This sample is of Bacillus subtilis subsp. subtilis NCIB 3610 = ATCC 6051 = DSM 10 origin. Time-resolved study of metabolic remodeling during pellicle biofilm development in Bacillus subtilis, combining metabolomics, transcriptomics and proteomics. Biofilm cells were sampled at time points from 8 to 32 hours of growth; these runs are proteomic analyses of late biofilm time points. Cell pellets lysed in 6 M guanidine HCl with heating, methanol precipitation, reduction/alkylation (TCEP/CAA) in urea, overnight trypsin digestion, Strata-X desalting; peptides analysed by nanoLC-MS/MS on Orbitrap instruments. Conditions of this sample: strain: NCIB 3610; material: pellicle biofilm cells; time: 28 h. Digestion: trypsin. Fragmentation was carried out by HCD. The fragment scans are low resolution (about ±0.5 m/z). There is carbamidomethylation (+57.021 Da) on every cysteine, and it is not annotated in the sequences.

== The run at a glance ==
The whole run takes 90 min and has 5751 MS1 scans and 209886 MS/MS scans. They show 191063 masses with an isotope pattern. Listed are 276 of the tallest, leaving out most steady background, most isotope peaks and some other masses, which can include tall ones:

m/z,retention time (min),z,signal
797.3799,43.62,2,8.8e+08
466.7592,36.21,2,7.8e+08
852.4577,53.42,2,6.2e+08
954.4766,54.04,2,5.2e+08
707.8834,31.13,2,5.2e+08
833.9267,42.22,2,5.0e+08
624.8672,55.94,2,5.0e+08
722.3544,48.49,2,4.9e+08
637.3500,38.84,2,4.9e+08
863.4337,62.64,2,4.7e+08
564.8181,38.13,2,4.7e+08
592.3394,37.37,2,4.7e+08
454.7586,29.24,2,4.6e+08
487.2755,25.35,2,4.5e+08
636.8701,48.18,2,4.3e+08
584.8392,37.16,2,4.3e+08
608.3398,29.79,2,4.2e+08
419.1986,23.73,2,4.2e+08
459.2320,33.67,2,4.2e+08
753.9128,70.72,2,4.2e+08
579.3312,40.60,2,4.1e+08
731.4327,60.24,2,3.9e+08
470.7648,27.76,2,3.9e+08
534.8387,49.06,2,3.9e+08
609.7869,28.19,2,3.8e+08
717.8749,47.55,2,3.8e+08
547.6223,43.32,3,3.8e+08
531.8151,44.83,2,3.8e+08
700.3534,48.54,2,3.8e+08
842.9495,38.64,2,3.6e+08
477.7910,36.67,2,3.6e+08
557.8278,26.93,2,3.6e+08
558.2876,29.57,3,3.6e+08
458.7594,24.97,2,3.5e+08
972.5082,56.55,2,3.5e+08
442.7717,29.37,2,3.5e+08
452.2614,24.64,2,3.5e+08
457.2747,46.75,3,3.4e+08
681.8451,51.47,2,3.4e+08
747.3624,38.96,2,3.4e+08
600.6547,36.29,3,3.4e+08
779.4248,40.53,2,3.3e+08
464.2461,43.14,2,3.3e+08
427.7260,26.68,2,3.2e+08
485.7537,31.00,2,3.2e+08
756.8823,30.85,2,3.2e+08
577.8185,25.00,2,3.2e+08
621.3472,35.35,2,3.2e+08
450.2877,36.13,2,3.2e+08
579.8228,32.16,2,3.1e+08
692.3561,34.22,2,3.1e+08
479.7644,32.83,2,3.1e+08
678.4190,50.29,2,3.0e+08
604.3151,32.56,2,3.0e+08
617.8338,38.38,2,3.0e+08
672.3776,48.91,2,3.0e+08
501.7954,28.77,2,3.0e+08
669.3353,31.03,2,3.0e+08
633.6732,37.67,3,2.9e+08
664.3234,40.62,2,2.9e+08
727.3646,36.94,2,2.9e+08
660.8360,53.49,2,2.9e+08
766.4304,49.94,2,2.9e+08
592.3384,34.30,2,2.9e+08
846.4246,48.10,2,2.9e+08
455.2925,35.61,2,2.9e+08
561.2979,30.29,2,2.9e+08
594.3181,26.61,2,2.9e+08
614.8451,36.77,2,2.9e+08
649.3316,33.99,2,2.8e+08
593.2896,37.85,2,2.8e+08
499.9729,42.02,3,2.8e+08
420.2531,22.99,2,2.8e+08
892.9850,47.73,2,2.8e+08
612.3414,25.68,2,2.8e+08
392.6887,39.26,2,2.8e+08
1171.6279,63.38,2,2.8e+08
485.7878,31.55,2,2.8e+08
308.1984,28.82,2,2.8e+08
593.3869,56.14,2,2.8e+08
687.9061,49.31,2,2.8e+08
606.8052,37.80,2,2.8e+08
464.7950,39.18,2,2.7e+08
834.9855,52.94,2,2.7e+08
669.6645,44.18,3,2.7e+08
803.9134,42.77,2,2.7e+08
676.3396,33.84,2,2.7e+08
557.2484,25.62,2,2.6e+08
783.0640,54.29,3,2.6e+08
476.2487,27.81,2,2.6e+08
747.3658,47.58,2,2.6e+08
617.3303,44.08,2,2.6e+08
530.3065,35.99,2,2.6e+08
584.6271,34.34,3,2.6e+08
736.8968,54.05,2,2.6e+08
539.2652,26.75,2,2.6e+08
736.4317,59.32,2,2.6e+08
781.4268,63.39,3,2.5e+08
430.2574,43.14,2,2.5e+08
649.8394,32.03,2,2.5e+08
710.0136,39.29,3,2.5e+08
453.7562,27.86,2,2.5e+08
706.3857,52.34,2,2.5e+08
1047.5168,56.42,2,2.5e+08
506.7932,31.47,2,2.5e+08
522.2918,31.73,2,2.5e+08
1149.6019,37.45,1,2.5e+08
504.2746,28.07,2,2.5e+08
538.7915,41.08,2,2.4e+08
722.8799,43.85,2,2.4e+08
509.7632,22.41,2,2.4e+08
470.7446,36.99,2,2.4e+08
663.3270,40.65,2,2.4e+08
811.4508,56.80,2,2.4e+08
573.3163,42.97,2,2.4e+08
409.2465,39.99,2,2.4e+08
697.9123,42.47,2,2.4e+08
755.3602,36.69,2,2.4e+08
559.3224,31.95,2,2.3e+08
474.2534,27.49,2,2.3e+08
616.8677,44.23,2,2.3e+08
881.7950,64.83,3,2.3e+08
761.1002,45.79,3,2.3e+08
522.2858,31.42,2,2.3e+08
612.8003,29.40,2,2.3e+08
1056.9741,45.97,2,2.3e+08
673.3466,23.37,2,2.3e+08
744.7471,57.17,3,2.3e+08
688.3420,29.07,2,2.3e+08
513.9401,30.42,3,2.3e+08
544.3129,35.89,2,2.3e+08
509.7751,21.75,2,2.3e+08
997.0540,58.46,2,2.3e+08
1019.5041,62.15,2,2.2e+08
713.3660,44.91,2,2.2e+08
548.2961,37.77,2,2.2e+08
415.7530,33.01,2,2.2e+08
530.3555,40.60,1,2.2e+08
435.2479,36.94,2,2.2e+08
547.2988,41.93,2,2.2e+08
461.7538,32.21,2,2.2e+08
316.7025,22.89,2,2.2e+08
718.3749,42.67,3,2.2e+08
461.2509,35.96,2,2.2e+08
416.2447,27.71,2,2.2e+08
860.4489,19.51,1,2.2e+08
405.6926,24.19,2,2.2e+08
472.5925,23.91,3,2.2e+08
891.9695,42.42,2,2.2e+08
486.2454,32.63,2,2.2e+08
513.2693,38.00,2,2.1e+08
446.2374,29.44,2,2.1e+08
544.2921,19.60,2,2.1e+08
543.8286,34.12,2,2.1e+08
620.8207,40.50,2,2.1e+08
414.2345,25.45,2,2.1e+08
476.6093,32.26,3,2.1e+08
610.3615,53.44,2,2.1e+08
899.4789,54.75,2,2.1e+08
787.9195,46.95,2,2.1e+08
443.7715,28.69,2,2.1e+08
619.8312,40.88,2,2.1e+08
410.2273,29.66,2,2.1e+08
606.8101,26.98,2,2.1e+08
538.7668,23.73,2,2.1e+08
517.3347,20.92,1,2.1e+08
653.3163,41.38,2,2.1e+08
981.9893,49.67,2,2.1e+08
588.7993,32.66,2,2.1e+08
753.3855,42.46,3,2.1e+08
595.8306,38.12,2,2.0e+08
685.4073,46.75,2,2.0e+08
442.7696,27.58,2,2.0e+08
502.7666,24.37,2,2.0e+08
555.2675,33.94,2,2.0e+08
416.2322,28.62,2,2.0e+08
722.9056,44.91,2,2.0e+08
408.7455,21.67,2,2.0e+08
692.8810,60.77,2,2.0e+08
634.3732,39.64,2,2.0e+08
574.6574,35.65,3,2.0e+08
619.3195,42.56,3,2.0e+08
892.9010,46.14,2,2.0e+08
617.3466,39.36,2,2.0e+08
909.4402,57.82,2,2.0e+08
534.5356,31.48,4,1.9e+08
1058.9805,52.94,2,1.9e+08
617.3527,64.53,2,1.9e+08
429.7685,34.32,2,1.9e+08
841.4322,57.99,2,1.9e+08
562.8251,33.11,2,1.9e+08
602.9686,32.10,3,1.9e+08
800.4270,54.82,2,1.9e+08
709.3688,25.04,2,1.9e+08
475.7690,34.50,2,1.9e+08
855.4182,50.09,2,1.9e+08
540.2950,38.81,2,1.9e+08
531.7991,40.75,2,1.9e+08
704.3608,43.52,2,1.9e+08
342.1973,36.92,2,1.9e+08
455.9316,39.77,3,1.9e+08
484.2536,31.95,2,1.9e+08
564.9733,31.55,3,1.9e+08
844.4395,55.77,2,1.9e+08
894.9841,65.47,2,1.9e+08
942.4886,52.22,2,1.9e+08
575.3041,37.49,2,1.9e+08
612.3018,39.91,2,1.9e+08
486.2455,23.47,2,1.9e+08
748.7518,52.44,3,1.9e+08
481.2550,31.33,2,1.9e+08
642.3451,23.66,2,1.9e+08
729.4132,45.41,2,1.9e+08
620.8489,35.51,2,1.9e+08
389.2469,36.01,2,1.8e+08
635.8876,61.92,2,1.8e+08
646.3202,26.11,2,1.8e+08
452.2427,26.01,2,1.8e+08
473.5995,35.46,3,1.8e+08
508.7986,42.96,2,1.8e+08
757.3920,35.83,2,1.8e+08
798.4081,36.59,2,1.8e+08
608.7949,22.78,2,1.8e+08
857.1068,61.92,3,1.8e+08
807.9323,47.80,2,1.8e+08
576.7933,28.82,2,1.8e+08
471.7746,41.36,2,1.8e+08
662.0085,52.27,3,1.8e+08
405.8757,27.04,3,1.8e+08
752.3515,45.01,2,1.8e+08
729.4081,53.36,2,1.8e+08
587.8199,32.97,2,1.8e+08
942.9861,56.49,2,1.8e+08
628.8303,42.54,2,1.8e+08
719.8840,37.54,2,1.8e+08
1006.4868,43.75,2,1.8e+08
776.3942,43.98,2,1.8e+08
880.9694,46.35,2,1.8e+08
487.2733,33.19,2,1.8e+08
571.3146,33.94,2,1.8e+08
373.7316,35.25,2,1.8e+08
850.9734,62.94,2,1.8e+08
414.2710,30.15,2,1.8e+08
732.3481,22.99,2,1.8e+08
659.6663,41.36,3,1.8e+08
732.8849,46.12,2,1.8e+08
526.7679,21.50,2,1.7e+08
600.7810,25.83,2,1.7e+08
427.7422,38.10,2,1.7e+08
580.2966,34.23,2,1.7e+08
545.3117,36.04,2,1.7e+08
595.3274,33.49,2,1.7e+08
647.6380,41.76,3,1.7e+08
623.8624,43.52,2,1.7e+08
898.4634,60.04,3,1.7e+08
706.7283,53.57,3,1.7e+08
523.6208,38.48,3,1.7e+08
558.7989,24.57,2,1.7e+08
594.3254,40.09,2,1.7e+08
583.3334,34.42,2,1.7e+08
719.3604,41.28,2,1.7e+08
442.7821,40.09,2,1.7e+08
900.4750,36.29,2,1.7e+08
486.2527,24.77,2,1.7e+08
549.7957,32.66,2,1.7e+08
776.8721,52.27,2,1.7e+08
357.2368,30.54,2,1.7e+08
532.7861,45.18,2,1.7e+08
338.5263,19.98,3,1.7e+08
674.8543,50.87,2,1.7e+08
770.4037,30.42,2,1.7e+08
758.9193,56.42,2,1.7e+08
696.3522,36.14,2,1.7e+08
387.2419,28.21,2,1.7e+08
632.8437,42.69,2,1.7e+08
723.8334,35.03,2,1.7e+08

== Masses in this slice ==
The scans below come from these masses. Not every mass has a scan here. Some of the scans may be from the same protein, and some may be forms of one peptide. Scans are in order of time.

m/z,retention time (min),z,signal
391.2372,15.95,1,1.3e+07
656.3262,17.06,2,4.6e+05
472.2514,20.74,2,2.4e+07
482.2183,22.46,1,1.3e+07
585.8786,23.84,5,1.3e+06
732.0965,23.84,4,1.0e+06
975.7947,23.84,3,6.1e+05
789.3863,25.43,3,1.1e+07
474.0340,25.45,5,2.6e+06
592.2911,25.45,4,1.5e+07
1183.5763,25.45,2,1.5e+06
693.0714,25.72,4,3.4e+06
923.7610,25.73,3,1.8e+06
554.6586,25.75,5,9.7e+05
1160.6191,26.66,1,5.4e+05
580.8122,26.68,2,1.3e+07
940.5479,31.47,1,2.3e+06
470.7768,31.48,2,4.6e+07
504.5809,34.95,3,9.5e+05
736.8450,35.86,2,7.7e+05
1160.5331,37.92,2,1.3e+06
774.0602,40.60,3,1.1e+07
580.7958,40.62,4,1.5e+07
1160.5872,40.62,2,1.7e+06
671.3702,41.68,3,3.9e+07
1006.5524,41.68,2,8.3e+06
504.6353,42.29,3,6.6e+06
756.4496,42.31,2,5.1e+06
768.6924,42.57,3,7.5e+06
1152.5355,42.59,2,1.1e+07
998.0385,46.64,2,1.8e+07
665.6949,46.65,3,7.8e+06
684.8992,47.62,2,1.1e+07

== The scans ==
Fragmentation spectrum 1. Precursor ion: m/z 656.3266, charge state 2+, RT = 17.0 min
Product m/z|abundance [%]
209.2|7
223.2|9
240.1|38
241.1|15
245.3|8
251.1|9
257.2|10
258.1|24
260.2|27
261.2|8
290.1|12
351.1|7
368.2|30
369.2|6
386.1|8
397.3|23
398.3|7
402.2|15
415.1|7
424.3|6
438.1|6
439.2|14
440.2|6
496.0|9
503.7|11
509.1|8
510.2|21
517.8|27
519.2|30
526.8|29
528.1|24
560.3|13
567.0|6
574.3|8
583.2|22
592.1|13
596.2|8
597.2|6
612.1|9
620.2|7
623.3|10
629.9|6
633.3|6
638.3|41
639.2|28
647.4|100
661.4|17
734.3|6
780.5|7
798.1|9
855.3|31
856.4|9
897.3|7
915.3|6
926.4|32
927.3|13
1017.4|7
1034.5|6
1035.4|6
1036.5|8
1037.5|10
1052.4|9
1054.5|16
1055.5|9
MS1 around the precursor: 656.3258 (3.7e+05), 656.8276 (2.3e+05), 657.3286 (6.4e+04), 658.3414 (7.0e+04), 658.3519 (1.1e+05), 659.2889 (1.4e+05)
Identified fragments: y2 = 260.2; y3 = 397.3; y4 = 560.3; y5 = 661.4; y7 = 855.3; y8 = 926.4; y9 = 1054.5; y10^2 = 592.1; b2 = 258.1; b3 = 386.1; b8 = 915.3; b9 = 1052.4; b9^2 = 526.8; y6-H2O = 780.5; y9-H2O = 1036.5; y9-NH3 = 1037.5; b2-H2O = 240.1; b3-H2O = 368.2; b4-H2O = 439.2; b6-H2O = 633.3; b7-H2O = 734.3; b8-H2O = 897.3; b9-H2O = 1034.5; prec-H2O^2 = 647.4; y3 13C = 398.3; y7 13C = 856.4; y8 13C = 927.3; y9 13C = 1055.5
Peptide: EQQAGHTYHIK (prob. 0.99)

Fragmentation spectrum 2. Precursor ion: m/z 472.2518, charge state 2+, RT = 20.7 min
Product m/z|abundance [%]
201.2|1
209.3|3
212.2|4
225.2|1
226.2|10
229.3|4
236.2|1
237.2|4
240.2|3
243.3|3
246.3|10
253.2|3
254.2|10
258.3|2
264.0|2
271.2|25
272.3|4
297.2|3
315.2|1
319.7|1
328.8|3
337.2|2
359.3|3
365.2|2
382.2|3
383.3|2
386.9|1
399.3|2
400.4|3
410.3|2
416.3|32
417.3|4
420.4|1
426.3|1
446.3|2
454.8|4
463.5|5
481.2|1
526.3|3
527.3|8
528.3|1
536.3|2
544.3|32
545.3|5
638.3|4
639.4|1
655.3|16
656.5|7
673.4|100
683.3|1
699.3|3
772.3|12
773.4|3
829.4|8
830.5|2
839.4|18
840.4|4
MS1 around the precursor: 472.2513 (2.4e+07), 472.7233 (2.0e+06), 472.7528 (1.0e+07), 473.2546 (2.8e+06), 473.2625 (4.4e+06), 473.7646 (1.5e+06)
Identified fragments: y2 = 246.3; y3 = 359.3; y4 = 416.3; y5 = 544.3; y6 = 673.4; y6^2 = 337.2; y7 = 772.3; y8 = 829.4; b3 = 271.2; y5-NH3 = 527.3; y6-H2O = 655.3; b3-H2O = 253.2; b3-NH3 = 254.2; b4-H2O = 382.2; a3 = 243.3; y4 13C = 417.3; y5 13C = 545.3; y7 13C = 773.4; y8 13C = 830.5
Peptide: NGVEQGLAR (prob. 0.99)

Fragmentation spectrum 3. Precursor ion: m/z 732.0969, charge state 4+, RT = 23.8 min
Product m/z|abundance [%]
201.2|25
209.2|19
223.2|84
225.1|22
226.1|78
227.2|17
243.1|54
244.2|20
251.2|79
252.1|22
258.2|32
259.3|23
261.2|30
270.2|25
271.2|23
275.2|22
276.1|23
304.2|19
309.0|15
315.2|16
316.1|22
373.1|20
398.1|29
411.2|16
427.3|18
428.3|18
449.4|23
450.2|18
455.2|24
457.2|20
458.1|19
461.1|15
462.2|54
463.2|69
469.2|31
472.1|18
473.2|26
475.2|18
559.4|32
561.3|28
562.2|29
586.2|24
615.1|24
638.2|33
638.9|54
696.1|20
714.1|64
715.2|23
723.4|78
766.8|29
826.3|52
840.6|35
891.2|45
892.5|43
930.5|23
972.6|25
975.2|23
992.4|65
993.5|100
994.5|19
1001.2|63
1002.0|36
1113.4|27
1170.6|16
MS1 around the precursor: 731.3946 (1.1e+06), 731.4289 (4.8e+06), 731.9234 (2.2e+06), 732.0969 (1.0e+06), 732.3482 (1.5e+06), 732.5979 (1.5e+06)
Identified fragments: y4^2 = 258.2; y5^2 = 309.0; y12^2 = 696.1; y14^2 = 766.8; y15^2 = 840.6; y16^2 = 891.2; y17^2 = 972.6; y18^2 = 1001.2; y20^2 = 1113.4; y24^3 = 892.5; b2 = 251.2; b4^2 = 226.1; b8^2 = 463.2; y3-NH3 = 411.2; b3-H2O = 304.2; a2 = 223.2; y22^3 or b15^2 = 826.3
Peptide: HLAQHNSHGYTFAADVSSQEETSPRR (prob. 0.99)

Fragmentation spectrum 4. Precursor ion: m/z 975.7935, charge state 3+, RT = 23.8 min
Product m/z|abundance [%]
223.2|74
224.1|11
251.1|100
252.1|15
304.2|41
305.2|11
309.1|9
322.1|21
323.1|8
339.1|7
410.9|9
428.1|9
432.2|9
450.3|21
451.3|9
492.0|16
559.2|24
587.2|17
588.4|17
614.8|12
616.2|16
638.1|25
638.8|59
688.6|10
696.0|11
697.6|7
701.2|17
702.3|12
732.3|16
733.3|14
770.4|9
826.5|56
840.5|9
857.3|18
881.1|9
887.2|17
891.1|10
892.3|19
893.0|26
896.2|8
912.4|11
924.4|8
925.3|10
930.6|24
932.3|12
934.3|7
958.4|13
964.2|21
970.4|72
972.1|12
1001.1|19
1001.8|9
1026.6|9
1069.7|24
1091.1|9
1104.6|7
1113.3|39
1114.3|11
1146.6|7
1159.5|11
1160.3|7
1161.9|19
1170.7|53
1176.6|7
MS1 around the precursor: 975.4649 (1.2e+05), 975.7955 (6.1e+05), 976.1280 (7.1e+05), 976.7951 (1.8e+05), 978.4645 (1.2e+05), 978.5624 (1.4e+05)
The same neutral mass as scan 3, at another charge and at about the same time. The peaks in common include that scan's b2, y12^2, y15^2, y16^2, y18^2 and y20^2.
Identified fragments: y3 = 428.1; y5 = 616.2; y10 = 1176.6; y11^2 = 638.8; y12^2 = 696.0; y15^2 = 840.5; y16^2 = 891.1; y18^2 = 1001.1; y19^2 = 1069.7; y20^2 = 1113.3; b2 = 251.1; b3 = 322.1; b4 = 450.3; b5 = 587.2; b6 = 701.2; b8 = 925.3; b9^2 = 492.0; b12^2 = 697.6; b19^2 = 1026.6; b20^2 = 1091.1; y7-NH3 = 857.3; y10-NH3 = 1159.5; b3-H2O = 304.2; b4-H2O = 432.2; b7-H2O = 770.4; b21-H2O^2 = 1146.6; a2 = 223.2
Peptide: HLAQHNSHGYTFAADVSSQEETSPRR (prob. 0.99)

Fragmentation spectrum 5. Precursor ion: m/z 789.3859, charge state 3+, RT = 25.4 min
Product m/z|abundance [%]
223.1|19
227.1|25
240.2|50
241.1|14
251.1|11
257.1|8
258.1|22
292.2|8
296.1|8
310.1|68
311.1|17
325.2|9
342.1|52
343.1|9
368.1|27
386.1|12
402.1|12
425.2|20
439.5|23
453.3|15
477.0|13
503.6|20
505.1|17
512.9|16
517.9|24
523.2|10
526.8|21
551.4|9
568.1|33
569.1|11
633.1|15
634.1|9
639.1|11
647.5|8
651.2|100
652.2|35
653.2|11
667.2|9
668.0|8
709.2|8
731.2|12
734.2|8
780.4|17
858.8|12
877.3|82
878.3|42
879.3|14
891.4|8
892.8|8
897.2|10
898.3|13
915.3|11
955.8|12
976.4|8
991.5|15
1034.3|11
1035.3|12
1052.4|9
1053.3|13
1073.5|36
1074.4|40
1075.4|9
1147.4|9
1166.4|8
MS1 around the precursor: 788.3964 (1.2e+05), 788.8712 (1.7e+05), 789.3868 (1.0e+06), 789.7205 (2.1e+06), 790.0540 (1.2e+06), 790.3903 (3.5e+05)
Relative to scan 1, the neutral mass is about 1054.50 Da heavier. Recurring here: that scan's b2, b3, b8, b9 and b9^2.
Identified fragments: y2 = 310.1; y3 = 425.2; y6 = 780.4; y7 = 877.3; y8 = 976.4; y9 = 1073.5; y16^2 = 955.8; b2 = 258.1; b3 = 386.1; b8 = 915.3; b9 = 1052.4; b9^2 = 526.8; b11^2 = 647.5; y2-H2O = 292.2; b2-H2O = 240.2; b3-H2O = 368.1; b7-H2O = 734.2; b9-H2O = 1034.3; y5 or b6 = 651.2; y14^2 or b15^2 = 858.8; y7 13C = 878.3
Peptide: EQQAGHTYHIKPVPEPEDYK (prob. 0.99)

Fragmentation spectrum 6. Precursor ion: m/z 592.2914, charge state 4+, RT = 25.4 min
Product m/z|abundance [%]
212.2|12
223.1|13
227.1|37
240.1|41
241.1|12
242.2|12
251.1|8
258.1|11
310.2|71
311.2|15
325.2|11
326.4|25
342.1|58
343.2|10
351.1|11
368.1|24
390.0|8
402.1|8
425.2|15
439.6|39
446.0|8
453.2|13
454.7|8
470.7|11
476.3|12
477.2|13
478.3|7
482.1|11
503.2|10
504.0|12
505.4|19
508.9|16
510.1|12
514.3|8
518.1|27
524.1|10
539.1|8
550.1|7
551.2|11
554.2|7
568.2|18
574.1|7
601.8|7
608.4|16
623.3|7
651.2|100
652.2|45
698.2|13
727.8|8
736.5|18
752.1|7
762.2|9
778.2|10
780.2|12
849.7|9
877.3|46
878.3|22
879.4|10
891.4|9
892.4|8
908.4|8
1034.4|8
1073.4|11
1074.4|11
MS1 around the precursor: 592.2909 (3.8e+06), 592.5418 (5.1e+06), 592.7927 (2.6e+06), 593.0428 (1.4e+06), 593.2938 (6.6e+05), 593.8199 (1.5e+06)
The same neutral mass as scan 5, at another charge and at about the same time. Shared peaks include that scan's b2, y2, y3, y6, y7 and y9.
Identified fragments: y2 = 310.2; y3 = 425.2; y4 = 554.2; y6 = 780.2; y7 = 877.3; y9 = 1073.4; y13^3 = 539.1; b2 = 258.1; b5 = 514.3; b7 = 752.1; y6-H2O = 762.2; b2-H2O = 240.1; b3-H2O = 368.1; b9-H2O = 1034.4; b10-H2O^2 = 574.1; b13-H2O^2 = 736.5; b6^2 or y5^2 = 326.4; y5 or b6 = 651.2; y7 13C = 878.3
Peptide: EQQAGHTYHIKPVPEPEDYK (prob. 0.99)

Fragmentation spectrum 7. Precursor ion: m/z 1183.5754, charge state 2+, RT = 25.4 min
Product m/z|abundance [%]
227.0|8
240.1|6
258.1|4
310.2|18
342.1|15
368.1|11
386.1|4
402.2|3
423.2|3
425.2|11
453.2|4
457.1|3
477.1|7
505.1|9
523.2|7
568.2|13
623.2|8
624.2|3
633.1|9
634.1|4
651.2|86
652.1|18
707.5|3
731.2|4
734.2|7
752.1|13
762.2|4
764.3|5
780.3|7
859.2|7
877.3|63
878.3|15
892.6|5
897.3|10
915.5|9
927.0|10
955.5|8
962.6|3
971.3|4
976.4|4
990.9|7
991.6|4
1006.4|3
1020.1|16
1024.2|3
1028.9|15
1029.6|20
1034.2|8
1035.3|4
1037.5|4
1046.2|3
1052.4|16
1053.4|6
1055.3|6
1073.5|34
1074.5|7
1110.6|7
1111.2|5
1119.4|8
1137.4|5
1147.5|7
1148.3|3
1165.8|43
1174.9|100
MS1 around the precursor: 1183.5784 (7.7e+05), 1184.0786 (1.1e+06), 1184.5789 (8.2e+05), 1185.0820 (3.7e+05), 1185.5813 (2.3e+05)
The same neutral mass as scan 6, in a different charge state and at about the same time. The peaks in common include scan 6's b2, y2, y3, y6, y7 and y9.
Identified fragments: y2 = 310.2; y3 = 425.2; y6 = 780.3; y7 = 877.3; y8 = 976.4; y9 = 1073.5; y15^2 = 927.0; y16^2 = 955.5; b2 = 258.1; b3 = 386.1; b4 = 457.1; b8 = 915.5; b9 = 1052.4; b18^2 = 1028.9; y6-H2O = 762.2; b2-H2O = 240.1; b3-H2O = 368.1; b6-H2O = 633.1; b7-H2O = 734.2; b8-H2O = 897.3; b9-H2O = 1034.2; b10-H2O = 1147.5; a6 = 623.2; y5 or b6 = 651.2; prec-H2O^2 = 1174.9; y7 13C = 878.3; b9-H2O 13C = 1035.3; b9 13C = 1053.4; y9 13C = 1074.5; b10-H2O 13C = 1148.3
Peptide: EQQAGHTYHIKPVPEPEDYK (prob. 0.99)

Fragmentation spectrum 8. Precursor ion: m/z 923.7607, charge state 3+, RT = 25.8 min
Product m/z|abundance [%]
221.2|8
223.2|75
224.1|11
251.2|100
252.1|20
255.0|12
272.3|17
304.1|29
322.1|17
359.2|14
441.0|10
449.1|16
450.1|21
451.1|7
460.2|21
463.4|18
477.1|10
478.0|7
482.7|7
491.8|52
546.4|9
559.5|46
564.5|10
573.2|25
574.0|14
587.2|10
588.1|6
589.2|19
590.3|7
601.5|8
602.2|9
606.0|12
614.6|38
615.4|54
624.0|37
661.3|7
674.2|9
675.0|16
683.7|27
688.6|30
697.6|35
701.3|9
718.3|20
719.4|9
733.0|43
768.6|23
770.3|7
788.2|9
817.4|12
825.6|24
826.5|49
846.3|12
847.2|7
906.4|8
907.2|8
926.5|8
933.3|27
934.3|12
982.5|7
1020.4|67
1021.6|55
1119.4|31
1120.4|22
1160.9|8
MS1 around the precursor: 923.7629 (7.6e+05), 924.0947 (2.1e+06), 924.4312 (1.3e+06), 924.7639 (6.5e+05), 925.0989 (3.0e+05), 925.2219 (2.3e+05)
Relative to scan 3, this peptide measures about 156.10 Da lighter. Recurring here: that scan's b2 and b8^2. Shifted by that mass, divided by the ion's charge: that scan's y14^2 to 688.6 (y13^2 here).
Identified fragments: y3 = 359.2; y4 = 460.2; y5 = 589.2; y6 = 718.3; y7 = 846.3; y8 = 933.3; y9 = 1020.4; y10 = 1119.4; y13^2 = 688.6; y18^3 = 661.3; y21^2 = 1160.9; b2 = 251.2; b3 = 322.1; b4 = 450.1; b5 = 587.2; b6 = 701.3; b7 = 788.2; b8^2 = 463.4; b9^2 = 491.8; b10^2 = 573.2; b11^2 = 624.0; b12^2 = 697.6; b13^2 = 733.0; y2-NH3 = 255.0; b3-H2O = 304.1; b7-H2O = 770.3; a2 = 223.2; b4 13C = 451.1; y5 13C = 590.3; y6 13C = 719.4; y7 13C = 847.2; y8 13C = 934.3; y10 13C = 1120.4
Peptide: HLAQHNSHGYTFAADVSSQEETSPR (prob. 0.99)

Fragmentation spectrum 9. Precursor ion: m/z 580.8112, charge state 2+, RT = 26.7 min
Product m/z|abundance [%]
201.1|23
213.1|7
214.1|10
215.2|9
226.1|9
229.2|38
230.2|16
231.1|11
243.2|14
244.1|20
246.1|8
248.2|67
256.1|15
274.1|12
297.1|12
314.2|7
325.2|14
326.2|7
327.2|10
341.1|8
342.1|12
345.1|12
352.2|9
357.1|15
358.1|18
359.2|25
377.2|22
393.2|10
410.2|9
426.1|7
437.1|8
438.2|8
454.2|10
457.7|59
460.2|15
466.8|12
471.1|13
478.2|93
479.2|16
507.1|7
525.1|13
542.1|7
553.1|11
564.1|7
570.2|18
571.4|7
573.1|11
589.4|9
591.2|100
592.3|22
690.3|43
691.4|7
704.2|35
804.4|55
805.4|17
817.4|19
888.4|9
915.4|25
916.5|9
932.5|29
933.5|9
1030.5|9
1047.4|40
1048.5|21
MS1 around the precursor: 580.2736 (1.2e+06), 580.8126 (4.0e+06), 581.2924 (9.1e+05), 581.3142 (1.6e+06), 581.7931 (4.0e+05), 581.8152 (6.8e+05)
Identified fragments: y2 = 248.2; y3 = 377.2; y4 = 478.2; y5 = 591.2; y6 = 690.3; y7 = 804.4; y8 = 932.5; y8^2 = 466.8; y9 = 1047.4; b2 = 229.2; b3 = 357.1; b4 = 471.1; b5 = 570.2; y3-H2O = 359.2; y4-H2O = 460.2; y8-NH3 = 915.4; y9-NH3 = 1030.5; b4-NH3 = 454.2; b5-NH3 = 553.1; a2 = 201.1; a5 = 542.1; y4 13C = 479.2; b5 13C = 571.4; y5 13C = 592.3; y6 13C = 691.4; y7 13C = 805.4; y8-NH3 13C = 916.5; y8 13C = 933.5; y9 13C = 1048.5
Peptide: LDQNVITETK (prob. 0.99)

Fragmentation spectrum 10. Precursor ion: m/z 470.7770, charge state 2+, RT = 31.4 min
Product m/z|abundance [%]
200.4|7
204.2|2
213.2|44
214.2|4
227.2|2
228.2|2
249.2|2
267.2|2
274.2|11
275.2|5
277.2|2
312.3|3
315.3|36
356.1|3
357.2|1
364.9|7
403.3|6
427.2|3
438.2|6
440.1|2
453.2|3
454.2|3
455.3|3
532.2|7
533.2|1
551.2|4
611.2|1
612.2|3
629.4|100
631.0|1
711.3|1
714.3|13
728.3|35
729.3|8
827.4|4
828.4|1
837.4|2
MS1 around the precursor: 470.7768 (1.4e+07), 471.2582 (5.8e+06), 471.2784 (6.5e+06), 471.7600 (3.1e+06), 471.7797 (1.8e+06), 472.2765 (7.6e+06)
Identified fragments: y2 = 274.2; y3 = 403.3; y4 = 532.2; y5 = 629.4; y5^2 = 315.3; y6 = 728.3; y6^2 = 364.9; y7 = 827.4; b2 = 213.2; b3 = 312.3; y4 13C = 533.2; y6 13C = 729.3; y7 13C = 828.4
Peptide: LVVPEEVR (prob. 0.99)

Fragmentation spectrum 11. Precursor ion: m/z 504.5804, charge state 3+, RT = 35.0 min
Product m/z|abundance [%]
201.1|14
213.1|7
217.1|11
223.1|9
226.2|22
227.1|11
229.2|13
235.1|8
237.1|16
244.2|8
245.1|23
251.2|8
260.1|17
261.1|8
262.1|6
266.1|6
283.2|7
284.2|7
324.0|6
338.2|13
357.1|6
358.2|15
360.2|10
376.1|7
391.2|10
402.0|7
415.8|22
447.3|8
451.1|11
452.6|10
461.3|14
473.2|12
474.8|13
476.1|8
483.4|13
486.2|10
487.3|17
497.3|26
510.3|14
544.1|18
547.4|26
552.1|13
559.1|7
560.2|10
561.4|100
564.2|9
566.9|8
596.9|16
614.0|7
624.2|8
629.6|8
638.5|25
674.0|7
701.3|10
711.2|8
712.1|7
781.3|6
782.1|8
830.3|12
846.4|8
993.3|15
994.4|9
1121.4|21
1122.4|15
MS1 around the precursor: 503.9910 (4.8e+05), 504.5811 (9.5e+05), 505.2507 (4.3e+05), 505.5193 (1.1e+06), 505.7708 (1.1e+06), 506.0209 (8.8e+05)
Identified fragments: y2 = 237.1; y4 = 391.2; y8^2 = 474.8; b2 = 201.1; b3 = 338.2; b4 = 451.1; b4^2 = 226.2; b5 = 564.2; b6 = 701.3; b7 = 830.3; b7^2 = 415.8; b8 = 993.3; b8^2 = 497.3; b9 = 1121.4; b9^2 = 561.4; b11^2 = 638.5; b12^2 = 674.0; b8 13C = 994.4; b9 13C = 1122.4
Peptide: AEHLLHEYQPGAF (prob. 0.99)

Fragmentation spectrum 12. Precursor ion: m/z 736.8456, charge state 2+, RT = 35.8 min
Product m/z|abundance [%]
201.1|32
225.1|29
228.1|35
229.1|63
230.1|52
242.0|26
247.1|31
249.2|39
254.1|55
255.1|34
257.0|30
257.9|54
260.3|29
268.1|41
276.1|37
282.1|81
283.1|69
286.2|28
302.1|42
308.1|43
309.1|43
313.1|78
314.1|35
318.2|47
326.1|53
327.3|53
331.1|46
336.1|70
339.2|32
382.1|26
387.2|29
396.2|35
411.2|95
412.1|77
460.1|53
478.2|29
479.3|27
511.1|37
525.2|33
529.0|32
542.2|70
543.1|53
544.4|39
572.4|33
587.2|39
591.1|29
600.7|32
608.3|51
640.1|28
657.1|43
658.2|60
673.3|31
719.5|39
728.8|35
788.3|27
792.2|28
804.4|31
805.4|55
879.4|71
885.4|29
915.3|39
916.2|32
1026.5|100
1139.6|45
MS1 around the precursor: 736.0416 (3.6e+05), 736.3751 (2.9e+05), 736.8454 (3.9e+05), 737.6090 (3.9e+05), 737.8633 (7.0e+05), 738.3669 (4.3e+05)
Identified fragments: y2 = 276.1; y4 = 542.2; y5 = 657.1; y6 = 804.4; b3 = 331.1; y3-H2O = 387.2; b3-H2O = 313.1
Peptide: WSGPLQFDHEEK (prob. 0.99)

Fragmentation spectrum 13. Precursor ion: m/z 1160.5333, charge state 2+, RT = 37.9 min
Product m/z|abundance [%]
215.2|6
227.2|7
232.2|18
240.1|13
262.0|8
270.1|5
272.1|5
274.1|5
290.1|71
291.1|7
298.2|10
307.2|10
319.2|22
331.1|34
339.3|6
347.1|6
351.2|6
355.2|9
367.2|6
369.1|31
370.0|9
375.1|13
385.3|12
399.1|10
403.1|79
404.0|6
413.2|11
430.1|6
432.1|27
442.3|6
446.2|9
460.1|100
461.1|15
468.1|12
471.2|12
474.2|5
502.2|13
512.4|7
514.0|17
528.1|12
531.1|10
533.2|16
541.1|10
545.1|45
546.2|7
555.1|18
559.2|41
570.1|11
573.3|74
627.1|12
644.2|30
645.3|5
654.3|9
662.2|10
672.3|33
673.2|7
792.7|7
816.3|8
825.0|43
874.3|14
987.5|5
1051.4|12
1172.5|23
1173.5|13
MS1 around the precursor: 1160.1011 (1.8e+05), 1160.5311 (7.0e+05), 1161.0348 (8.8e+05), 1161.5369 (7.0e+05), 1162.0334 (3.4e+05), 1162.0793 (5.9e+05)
Identified fragments: y2 = 232.2; y3 = 319.2; y5 = 533.2; y6 = 662.2; y9 = 1051.4; y15^2 = 825.0; y16^2 = 874.3; b3 = 331.1; b4 = 460.1; b5 = 573.3; b6 = 672.3; y2-NH3 = 215.2; b4-H2O = 442.3; b5-H2O = 555.1; b6-H2O = 654.3; a5 = 545.1; y4 or a4 = 432.1; a6 or y6-H2O = 644.2; b4 13C = 461.1; b6 13C = 673.2
Peptide: GICEIVPEADGQNQM[Oxidation]ETLSGR (prob. 0.99)

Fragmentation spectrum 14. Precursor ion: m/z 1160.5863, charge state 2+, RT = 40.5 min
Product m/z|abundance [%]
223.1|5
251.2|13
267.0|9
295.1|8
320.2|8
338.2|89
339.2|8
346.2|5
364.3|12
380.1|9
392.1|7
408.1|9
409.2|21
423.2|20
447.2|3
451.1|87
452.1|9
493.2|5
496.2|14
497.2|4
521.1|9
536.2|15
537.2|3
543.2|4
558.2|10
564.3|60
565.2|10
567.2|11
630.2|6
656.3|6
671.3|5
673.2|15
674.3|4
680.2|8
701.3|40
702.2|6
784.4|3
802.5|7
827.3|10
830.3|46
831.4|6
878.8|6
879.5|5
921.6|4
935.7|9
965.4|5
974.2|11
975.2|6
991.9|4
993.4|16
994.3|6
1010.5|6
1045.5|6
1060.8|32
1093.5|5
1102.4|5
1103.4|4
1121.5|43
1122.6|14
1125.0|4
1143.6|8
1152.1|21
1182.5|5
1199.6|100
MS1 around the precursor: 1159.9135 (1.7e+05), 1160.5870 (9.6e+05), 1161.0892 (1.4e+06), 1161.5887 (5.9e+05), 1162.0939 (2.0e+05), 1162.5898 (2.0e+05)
Compared with scan 11, the neutral mass is about 808.44 Da heavier. The peaks in common include scan 11's b3, b4, b5, b6, b7, b8 and b9. Shifted by that mass, divided by the ion's charge: that scan's y2 to 1045.5 (y9 here), y4 to 1199.6 (y11 here), y8^2 to 878.8 (y15^2 here).
Identified fragments: y3 = 409.2; y4 = 496.2; y5 = 567.2; y6 = 680.2; y7 = 827.3; y9 = 1045.5; y10 = 1102.4; y11 = 1199.6; y15^2 = 878.8; y16^2 = 935.7; y17^2 = 991.9; y18^2 = 1060.8; y19^2 = 1125.0; b3 = 338.2; b4 = 451.1; b5 = 564.3; b6 = 701.3; b7 = 830.3; b8 = 993.4; b9 = 1121.5; y2-NH3 = 295.1; y3-NH3 = 392.1; y11-NH3 = 1182.5; b3-H2O = 320.2; a4 = 423.2; a5 = 536.2; a6 = 673.2; a7 = 802.5; a8 = 965.4; a9 = 1093.5; b4 13C = 452.1; y4 13C = 497.2; b5 13C = 565.2; b6 13C = 702.2; b7 13C = 831.4; b8 13C = 994.3; b9 13C = 1122.6
Peptide: AEHLLHEYQPGAFFLASPHR (prob. 0.99)

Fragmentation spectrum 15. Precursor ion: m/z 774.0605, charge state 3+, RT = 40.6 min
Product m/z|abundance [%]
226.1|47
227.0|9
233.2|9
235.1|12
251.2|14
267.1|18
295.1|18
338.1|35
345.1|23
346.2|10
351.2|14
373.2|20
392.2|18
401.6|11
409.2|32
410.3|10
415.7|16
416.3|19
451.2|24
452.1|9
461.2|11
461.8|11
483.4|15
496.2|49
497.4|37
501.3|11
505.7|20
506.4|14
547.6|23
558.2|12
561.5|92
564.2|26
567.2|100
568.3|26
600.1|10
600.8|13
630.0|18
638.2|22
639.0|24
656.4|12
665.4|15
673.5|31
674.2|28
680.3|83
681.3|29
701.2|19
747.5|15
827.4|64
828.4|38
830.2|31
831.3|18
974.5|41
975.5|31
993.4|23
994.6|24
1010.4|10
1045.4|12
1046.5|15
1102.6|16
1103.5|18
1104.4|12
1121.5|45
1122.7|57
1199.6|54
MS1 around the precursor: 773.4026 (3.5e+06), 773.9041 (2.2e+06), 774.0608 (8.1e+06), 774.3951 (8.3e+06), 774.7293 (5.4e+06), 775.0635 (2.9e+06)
The same neutral mass as scan 14, in a different charge state and at about the same time. Recurring here: that scan's y3, y4, y5, y6, y7, y9, y10 and y11.
Identified fragments: y3 = 409.2; y4 = 496.2; y5 = 567.2; y6 = 680.3; y7 = 827.4; y8 = 974.5; y9 = 1045.4; y10 = 1102.6; y11 = 1199.6; b3 = 338.1; b4 = 451.2; b4^2 = 226.1; b5 = 564.2; b6 = 701.2; b6^2 = 351.2; b7 = 830.2; b7^2 = 415.7; b8 = 993.4; b9 = 1121.5; b9^2 = 561.5; b12^2 = 673.5; b13^2 = 747.5; b9-H2O = 1103.5; y11^2 or b10-H2O^2 = 600.8; b11^2 or b17^3 = 638.2; y3 13C = 410.3; b4 13C = 452.1; y5 13C = 568.3; y6 13C = 681.3; y7 13C = 828.4; b7 13C = 831.3; y8 13C = 975.5
Peptide: AEHLLHEYQPGAFFLASPHR (prob. 0.99)

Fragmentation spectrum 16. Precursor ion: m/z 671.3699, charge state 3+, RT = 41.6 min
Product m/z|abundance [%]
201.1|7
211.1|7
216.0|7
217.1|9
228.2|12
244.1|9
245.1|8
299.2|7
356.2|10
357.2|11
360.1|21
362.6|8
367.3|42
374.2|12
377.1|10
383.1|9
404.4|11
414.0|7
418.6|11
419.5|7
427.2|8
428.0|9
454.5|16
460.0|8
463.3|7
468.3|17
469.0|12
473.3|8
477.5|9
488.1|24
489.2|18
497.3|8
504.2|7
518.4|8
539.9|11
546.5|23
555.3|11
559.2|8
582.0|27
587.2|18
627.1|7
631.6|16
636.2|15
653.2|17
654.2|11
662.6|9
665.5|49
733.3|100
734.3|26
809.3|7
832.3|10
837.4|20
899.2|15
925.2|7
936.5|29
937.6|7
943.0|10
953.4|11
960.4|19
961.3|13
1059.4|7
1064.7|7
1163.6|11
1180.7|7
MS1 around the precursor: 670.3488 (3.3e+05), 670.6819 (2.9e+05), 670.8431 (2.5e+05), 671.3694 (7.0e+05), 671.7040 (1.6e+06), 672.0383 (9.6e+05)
Identified fragments: y3 = 374.2; y4 = 489.2; y5 = 636.2; y6 = 733.3; y6^2 = 367.3; y7 = 832.3; y9 = 960.4; y10 = 1059.4; y17^2 = 899.2; y18^2 = 943.0; b2 = 216.0; b4^2 = 201.1; b5 = 488.1; b9 = 953.4; b9^2 = 477.5; b11^2 = 555.3; b12 = 1180.7; y2-H2O = 228.2; y3-H2O = 356.2; b4-H2O = 383.1; b8-NH3 = 837.4; b9-H2O^2 = 468.3; b12-H2O^2 = 582.0; prec-H2O^3 = 665.5; y6 13C = 734.3; y9 13C = 961.3
Peptide: QSGQSRPLVVGAVPFDQVK (prob. 0.99)

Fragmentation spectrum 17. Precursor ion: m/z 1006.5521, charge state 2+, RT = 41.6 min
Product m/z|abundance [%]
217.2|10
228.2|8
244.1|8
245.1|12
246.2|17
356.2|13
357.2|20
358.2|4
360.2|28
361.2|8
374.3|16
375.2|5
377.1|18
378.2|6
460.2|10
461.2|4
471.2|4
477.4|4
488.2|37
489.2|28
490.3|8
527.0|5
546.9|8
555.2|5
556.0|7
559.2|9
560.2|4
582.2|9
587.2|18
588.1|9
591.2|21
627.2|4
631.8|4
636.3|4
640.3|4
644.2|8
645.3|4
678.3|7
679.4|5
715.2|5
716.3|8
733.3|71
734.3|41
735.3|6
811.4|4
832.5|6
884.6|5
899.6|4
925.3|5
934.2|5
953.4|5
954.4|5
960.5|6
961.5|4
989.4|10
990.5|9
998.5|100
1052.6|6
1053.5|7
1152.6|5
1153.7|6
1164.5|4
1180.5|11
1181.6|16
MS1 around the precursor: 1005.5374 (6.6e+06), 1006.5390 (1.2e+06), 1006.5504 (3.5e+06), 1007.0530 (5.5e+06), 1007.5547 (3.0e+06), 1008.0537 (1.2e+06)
The same neutral mass as scan 16, at another charge and at about the same time. Shared peaks include that scan's b9, b12, y3, y4, y5, y6, y7 and y9.
Identified fragments: y2 = 246.2; y3 = 374.3; y4 = 489.2; y5 = 636.3; y6 = 733.3; y7 = 832.5; y9 = 960.5; b5 = 488.2; b6 = 644.2; b9 = 953.4; b10 = 1052.6; b12 = 1180.5; y2-H2O = 228.2; y3-H2O = 356.2; y3-NH3 = 357.2; y6-NH3 = 716.3; b5-NH3 = 471.2; b6-NH3 = 627.2; a3 = 245.1; a5 = 460.2; a12 = 1152.6; prec-NH3^2 = 998.5; y3-NH3 13C = 358.2; y3 13C = 375.2; y4 13C = 490.3; b6 13C = 645.3; y6 13C = 734.3; y9 13C = 961.5
Peptide: QSGQSRPLVVGAVPFDQVK (prob. 0.99)

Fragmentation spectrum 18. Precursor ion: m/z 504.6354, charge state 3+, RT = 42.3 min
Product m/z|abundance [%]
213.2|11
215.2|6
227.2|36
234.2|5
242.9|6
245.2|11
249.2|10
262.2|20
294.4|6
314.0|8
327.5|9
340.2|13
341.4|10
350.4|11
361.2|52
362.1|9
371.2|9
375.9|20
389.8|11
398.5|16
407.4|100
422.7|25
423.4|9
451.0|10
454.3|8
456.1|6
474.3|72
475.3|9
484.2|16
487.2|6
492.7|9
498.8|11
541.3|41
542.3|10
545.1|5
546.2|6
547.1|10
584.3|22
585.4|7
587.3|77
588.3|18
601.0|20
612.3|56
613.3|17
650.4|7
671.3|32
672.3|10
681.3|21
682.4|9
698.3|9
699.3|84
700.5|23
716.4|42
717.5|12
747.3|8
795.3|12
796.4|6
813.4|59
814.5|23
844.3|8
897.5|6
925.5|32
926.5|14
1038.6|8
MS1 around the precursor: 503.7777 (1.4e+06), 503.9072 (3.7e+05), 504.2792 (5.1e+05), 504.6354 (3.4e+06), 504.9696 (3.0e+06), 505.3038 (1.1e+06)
Identified fragments: y2 = 262.2; y3 = 361.2; y4 = 474.3; y5 = 587.3; y5^2 = 294.4; y6 = 716.4; y7 = 813.4; y7^2 = 407.4; y8^2 = 451.0; b3 = 371.2; b4 = 484.2; b5 = 541.3; b6 = 612.3; b7 = 699.3; b7^2 = 350.4; b9 = 925.5; b10 = 1038.6; b8-H2O^2 = 389.8; b9-H2O^2 = 454.3; prec-H2O^3 = 498.8; y3 13C = 362.1; y4 13C = 475.3; b5 13C = 542.3; y5 13C = 588.3; b6 13C = 613.3; b7 13C = 700.5; y6 13C = 717.5; y7 13C = 814.5; b9 13C = 926.5
Peptide: RTLLGASPELLVSR (prob. 0.99)

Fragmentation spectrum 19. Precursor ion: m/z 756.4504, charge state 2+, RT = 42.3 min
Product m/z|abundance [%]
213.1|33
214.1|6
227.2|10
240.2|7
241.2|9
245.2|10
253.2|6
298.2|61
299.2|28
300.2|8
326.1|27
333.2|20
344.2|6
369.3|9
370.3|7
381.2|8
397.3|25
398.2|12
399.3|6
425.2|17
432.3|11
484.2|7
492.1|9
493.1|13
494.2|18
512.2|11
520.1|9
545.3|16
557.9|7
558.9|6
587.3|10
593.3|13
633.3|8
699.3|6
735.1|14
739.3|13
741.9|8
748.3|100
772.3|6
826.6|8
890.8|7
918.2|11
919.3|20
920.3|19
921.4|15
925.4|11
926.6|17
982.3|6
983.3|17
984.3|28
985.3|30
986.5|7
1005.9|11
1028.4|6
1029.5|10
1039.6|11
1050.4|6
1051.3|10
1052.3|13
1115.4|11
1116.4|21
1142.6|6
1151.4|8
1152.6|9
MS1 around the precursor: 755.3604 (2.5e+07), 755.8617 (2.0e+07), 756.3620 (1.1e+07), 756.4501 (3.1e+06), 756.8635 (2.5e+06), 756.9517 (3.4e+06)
Same neutral mass as scan 18, at another charge and at about the same time. Recurring here: that scan's b4, b9 and y5.
Identified fragments: y5 = 587.3; y10 = 1028.4; b4 = 484.2; b9 = 925.4; y2-NH3 = 245.2; y3-NH3 = 344.2; b2-H2O = 240.2; b2-NH3 = 241.2; prec-NH3^2 = 748.3
Peptide: RTLLGASPELLVSR (prob. 0.90)

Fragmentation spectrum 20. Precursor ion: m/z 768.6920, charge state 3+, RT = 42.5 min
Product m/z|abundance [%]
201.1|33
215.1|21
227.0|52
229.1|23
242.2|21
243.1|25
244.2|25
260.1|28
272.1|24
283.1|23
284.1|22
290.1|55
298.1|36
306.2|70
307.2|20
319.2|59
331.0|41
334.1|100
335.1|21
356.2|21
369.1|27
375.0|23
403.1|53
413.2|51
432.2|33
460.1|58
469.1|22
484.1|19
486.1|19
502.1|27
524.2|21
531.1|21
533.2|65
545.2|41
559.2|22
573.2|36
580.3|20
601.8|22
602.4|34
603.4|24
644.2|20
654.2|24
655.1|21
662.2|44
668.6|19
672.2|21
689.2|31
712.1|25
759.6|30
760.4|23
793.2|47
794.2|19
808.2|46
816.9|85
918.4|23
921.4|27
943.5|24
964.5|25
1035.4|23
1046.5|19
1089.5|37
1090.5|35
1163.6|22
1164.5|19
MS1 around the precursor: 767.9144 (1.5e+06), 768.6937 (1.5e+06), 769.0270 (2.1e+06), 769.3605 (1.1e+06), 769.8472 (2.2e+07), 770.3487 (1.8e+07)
Relative to scan 13, this peptide measures about 16.00 Da lighter. The peaks in common include that scan's b3, b4, b5, b6, y3, y5 and y6. Moved by the same mass, divided by the ion's charge: scan 13's y9 to 1035.4, y15^2 to 816.9.
Identified fragments: y3 = 319.2; y4 = 432.2; y5 = 533.2; y6 = 662.2; y7 = 793.2; y8 = 921.4; y9 = 1035.4; y10 = 1163.6; y12^2 = 668.6; y15^2 = 816.9; b3 = 331.0; b4 = 460.1; b5 = 573.2; b6 = 672.2; y11-H2O^2 = 601.8; b6-H2O = 654.2; y6-H2O or a6 = 644.2; y7 13C = 794.2; y10 13C = 1164.5
Peptide: GICEIVPEADGQNQMETLSGR (prob. 0.99)

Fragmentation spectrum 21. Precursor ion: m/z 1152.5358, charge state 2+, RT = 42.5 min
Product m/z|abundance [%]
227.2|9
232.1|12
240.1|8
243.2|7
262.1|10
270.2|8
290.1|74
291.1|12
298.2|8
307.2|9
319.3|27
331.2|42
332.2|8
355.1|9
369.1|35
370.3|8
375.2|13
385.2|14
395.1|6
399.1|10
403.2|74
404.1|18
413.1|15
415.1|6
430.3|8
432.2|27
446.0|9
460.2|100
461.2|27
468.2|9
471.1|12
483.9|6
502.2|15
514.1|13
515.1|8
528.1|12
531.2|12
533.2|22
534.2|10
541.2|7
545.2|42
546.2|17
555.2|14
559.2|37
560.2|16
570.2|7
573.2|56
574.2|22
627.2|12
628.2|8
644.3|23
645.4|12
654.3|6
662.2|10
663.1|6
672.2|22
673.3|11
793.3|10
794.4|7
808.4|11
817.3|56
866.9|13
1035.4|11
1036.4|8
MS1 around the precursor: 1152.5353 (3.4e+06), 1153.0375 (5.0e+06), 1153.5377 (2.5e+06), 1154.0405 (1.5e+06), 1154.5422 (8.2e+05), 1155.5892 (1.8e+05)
Same neutral mass as scan 20, in a different charge state and at about the same time. Recurring here: scan 20's b6, y3, y4, y5, y6, y7, y9 and y15^2.
Identified fragments: y2 = 232.1; y3 = 319.3; y4 = 432.2; y5 = 533.2; y6 = 662.2; y7 = 793.3; y9 = 1035.4; y15^2 = 817.3; b3 = 331.2; b4 = 460.2; b5 = 573.2; b6 = 672.2; y4-NH3 = 415.1; b5-H2O = 555.2; b6-H2O = 654.3; a5 = 545.2; a6 or y6-H2O = 644.3; b4 13C = 461.2; y5 13C = 534.2; b5 13C = 574.2; b6 13C = 673.3; y9 13C = 1036.4
Peptide: GICEIVPEADGQNQMETLSGR (prob. 0.99)

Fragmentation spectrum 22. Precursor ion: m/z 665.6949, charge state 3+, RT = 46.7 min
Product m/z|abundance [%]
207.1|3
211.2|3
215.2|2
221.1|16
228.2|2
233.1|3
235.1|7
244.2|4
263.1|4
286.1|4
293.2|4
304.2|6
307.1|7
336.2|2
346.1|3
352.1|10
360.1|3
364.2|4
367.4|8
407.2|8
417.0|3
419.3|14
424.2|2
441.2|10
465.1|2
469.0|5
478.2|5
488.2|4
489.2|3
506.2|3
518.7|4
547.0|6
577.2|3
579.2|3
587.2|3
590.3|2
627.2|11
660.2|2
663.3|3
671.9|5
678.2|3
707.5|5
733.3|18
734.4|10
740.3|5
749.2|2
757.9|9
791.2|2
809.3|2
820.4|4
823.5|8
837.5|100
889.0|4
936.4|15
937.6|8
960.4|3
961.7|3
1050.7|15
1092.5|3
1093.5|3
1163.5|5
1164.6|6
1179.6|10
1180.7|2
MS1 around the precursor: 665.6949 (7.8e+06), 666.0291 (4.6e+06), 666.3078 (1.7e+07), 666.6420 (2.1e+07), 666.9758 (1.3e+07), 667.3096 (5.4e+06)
Against scan 16, the neutral mass is about 17.03 Da lighter. Shared peaks include that scan's y6, y6^2 and y9. Moved by the same mass: that scan's b9 to 936.4, b12 to 1163.5.
Identified fragments: y6 = 733.3; y6^2 = 367.4; y9 = 960.4; b6 = 627.2; b8 = 837.5; b8^2 = 419.3; b9 = 936.4; b11 = 1092.5; b12 = 1163.5; y6 13C = 734.4
Peptide: [Gln->pyro-Glu]-QSGQSRPLVVGAVPFDQVK (prob. 0.90)

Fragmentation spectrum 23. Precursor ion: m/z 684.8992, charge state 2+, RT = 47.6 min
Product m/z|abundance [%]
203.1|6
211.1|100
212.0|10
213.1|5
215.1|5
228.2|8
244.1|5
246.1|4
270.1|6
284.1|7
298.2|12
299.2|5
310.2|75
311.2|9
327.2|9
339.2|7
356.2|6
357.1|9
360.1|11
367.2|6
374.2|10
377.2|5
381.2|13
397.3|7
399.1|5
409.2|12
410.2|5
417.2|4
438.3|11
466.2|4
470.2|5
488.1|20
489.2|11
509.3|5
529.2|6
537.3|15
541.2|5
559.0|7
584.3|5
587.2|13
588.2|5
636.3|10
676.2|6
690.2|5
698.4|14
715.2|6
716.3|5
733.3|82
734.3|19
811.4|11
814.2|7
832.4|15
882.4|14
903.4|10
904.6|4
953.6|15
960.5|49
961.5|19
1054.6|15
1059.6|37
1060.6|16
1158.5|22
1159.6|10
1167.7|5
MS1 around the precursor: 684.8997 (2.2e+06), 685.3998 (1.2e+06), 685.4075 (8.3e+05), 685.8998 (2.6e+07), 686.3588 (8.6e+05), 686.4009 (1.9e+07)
Relative to scan 16, this peptide measures about 643.30 Da lighter. Shared peaks include that scan's y3, y4, y6, y6^2, y7, y9 and y10. Moved by the same mass: that scan's b9 to 310.2 (b3 here), b12 to 537.3 (b6 here).
Identified fragments: y2 = 246.1; y3 = 374.2; y4 = 489.2; y6 = 733.3; y6^2 = 367.2; y7 = 832.4; y8 = 903.4; y9 = 960.5; y10 = 1059.6; y11 = 1158.5; b2 = 211.1; b3 = 310.2; b4 = 409.2; b5 = 466.2; b6 = 537.3; y2-H2O = 228.2; y3-H2O = 356.2; y3-NH3 = 357.1; a4 = 381.2; a5 = 438.3; a6 = 509.3; b7 or y5 = 636.3; b4 13C = 410.2; y6 13C = 734.3; y8 13C = 904.6; y9 13C = 961.5; y10 13C = 1060.6; y11 13C = 1159.6
Peptide: PLVVGAVPFDQVK (prob. 0.99)

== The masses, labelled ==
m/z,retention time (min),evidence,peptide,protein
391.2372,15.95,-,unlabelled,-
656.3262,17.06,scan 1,EQQAGHTYHIK,dhbC
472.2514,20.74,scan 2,NGVEQGLAR,dhbC
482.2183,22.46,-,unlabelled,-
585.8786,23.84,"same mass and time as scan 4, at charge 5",HLAQHNSHGYTFAADVSSQEETSPRR,dhbC
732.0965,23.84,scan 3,HLAQHNSHGYTFAADVSSQEETSPRR,dhbC
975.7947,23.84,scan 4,HLAQHNSHGYTFAADVSSQEETSPRR,dhbC
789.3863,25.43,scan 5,EQQAGHTYHIKPVPEPEDYK,dhbC
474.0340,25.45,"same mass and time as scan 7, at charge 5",EQQAGHTYHIKPVPEPEDYK,dhbC
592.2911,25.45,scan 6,EQQAGHTYHIKPVPEPEDYK,dhbC
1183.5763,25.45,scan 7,EQQAGHTYHIKPVPEPEDYK,dhbC
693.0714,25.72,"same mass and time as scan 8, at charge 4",HLAQHNSHGYTFAADVSSQEETSPR,dhbC
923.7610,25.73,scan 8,HLAQHNSHGYTFAADVSSQEETSPR,dhbC
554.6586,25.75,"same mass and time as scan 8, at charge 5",HLAQHNSHGYTFAADVSSQEETSPR,dhbC
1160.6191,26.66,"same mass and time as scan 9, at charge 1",LDQNVITETK,dhbC
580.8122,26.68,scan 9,LDQNVITETK,dhbC
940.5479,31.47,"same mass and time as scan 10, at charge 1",LVVPEEVR,dhbC
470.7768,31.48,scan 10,LVVPEEVR,dhbC
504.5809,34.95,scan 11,AEHLLHEYQPGAF,dhbC
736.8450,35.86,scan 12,WSGPLQFDHEEK,dhbC
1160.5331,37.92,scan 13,GICEIVPEADGQNQM[Oxidation]ETLSGR,dhbC
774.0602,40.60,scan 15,AEHLLHEYQPGAFFLASPHR,dhbC
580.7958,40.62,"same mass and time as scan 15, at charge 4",AEHLLHEYQPGAFFLASPHR,dhbC
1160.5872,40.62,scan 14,AEHLLHEYQPGAFFLASPHR,dhbC
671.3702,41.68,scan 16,QSGQSRPLVVGAVPFDQVK,dhbC
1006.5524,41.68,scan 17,QSGQSRPLVVGAVPFDQVK,dhbC
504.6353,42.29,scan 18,RTLLGASPELLVSR,dhbC
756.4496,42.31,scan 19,RTLLGASPELLVSR,dhbC
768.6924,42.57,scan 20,GICEIVPEADGQNQMETLSGR,dhbC
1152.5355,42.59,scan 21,GICEIVPEADGQNQMETLSGR,dhbC
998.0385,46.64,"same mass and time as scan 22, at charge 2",[Gln->pyro-Glu]-QSGQSRPLVVGAVPFDQVK,dhbC
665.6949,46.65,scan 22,[Gln->pyro-Glu]-QSGQSRPLVVGAVPFDQVK,dhbC
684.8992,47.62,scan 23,PLVVGAVPFDQVK,dhbC

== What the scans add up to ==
- Scans 1, 2, 3, 4, 5, 6, 7, 8, 9, 10, 11, 12, 13, 14, 15, 16, 17, 18, 19, 20, 21, 22 and 23: 14 peptides of Isochorismate synthase DhbC (dhbC, P45744). These scans cover residues 2-31, 37-57, 67-85, 89-137 and 168-206 of its 398 residues.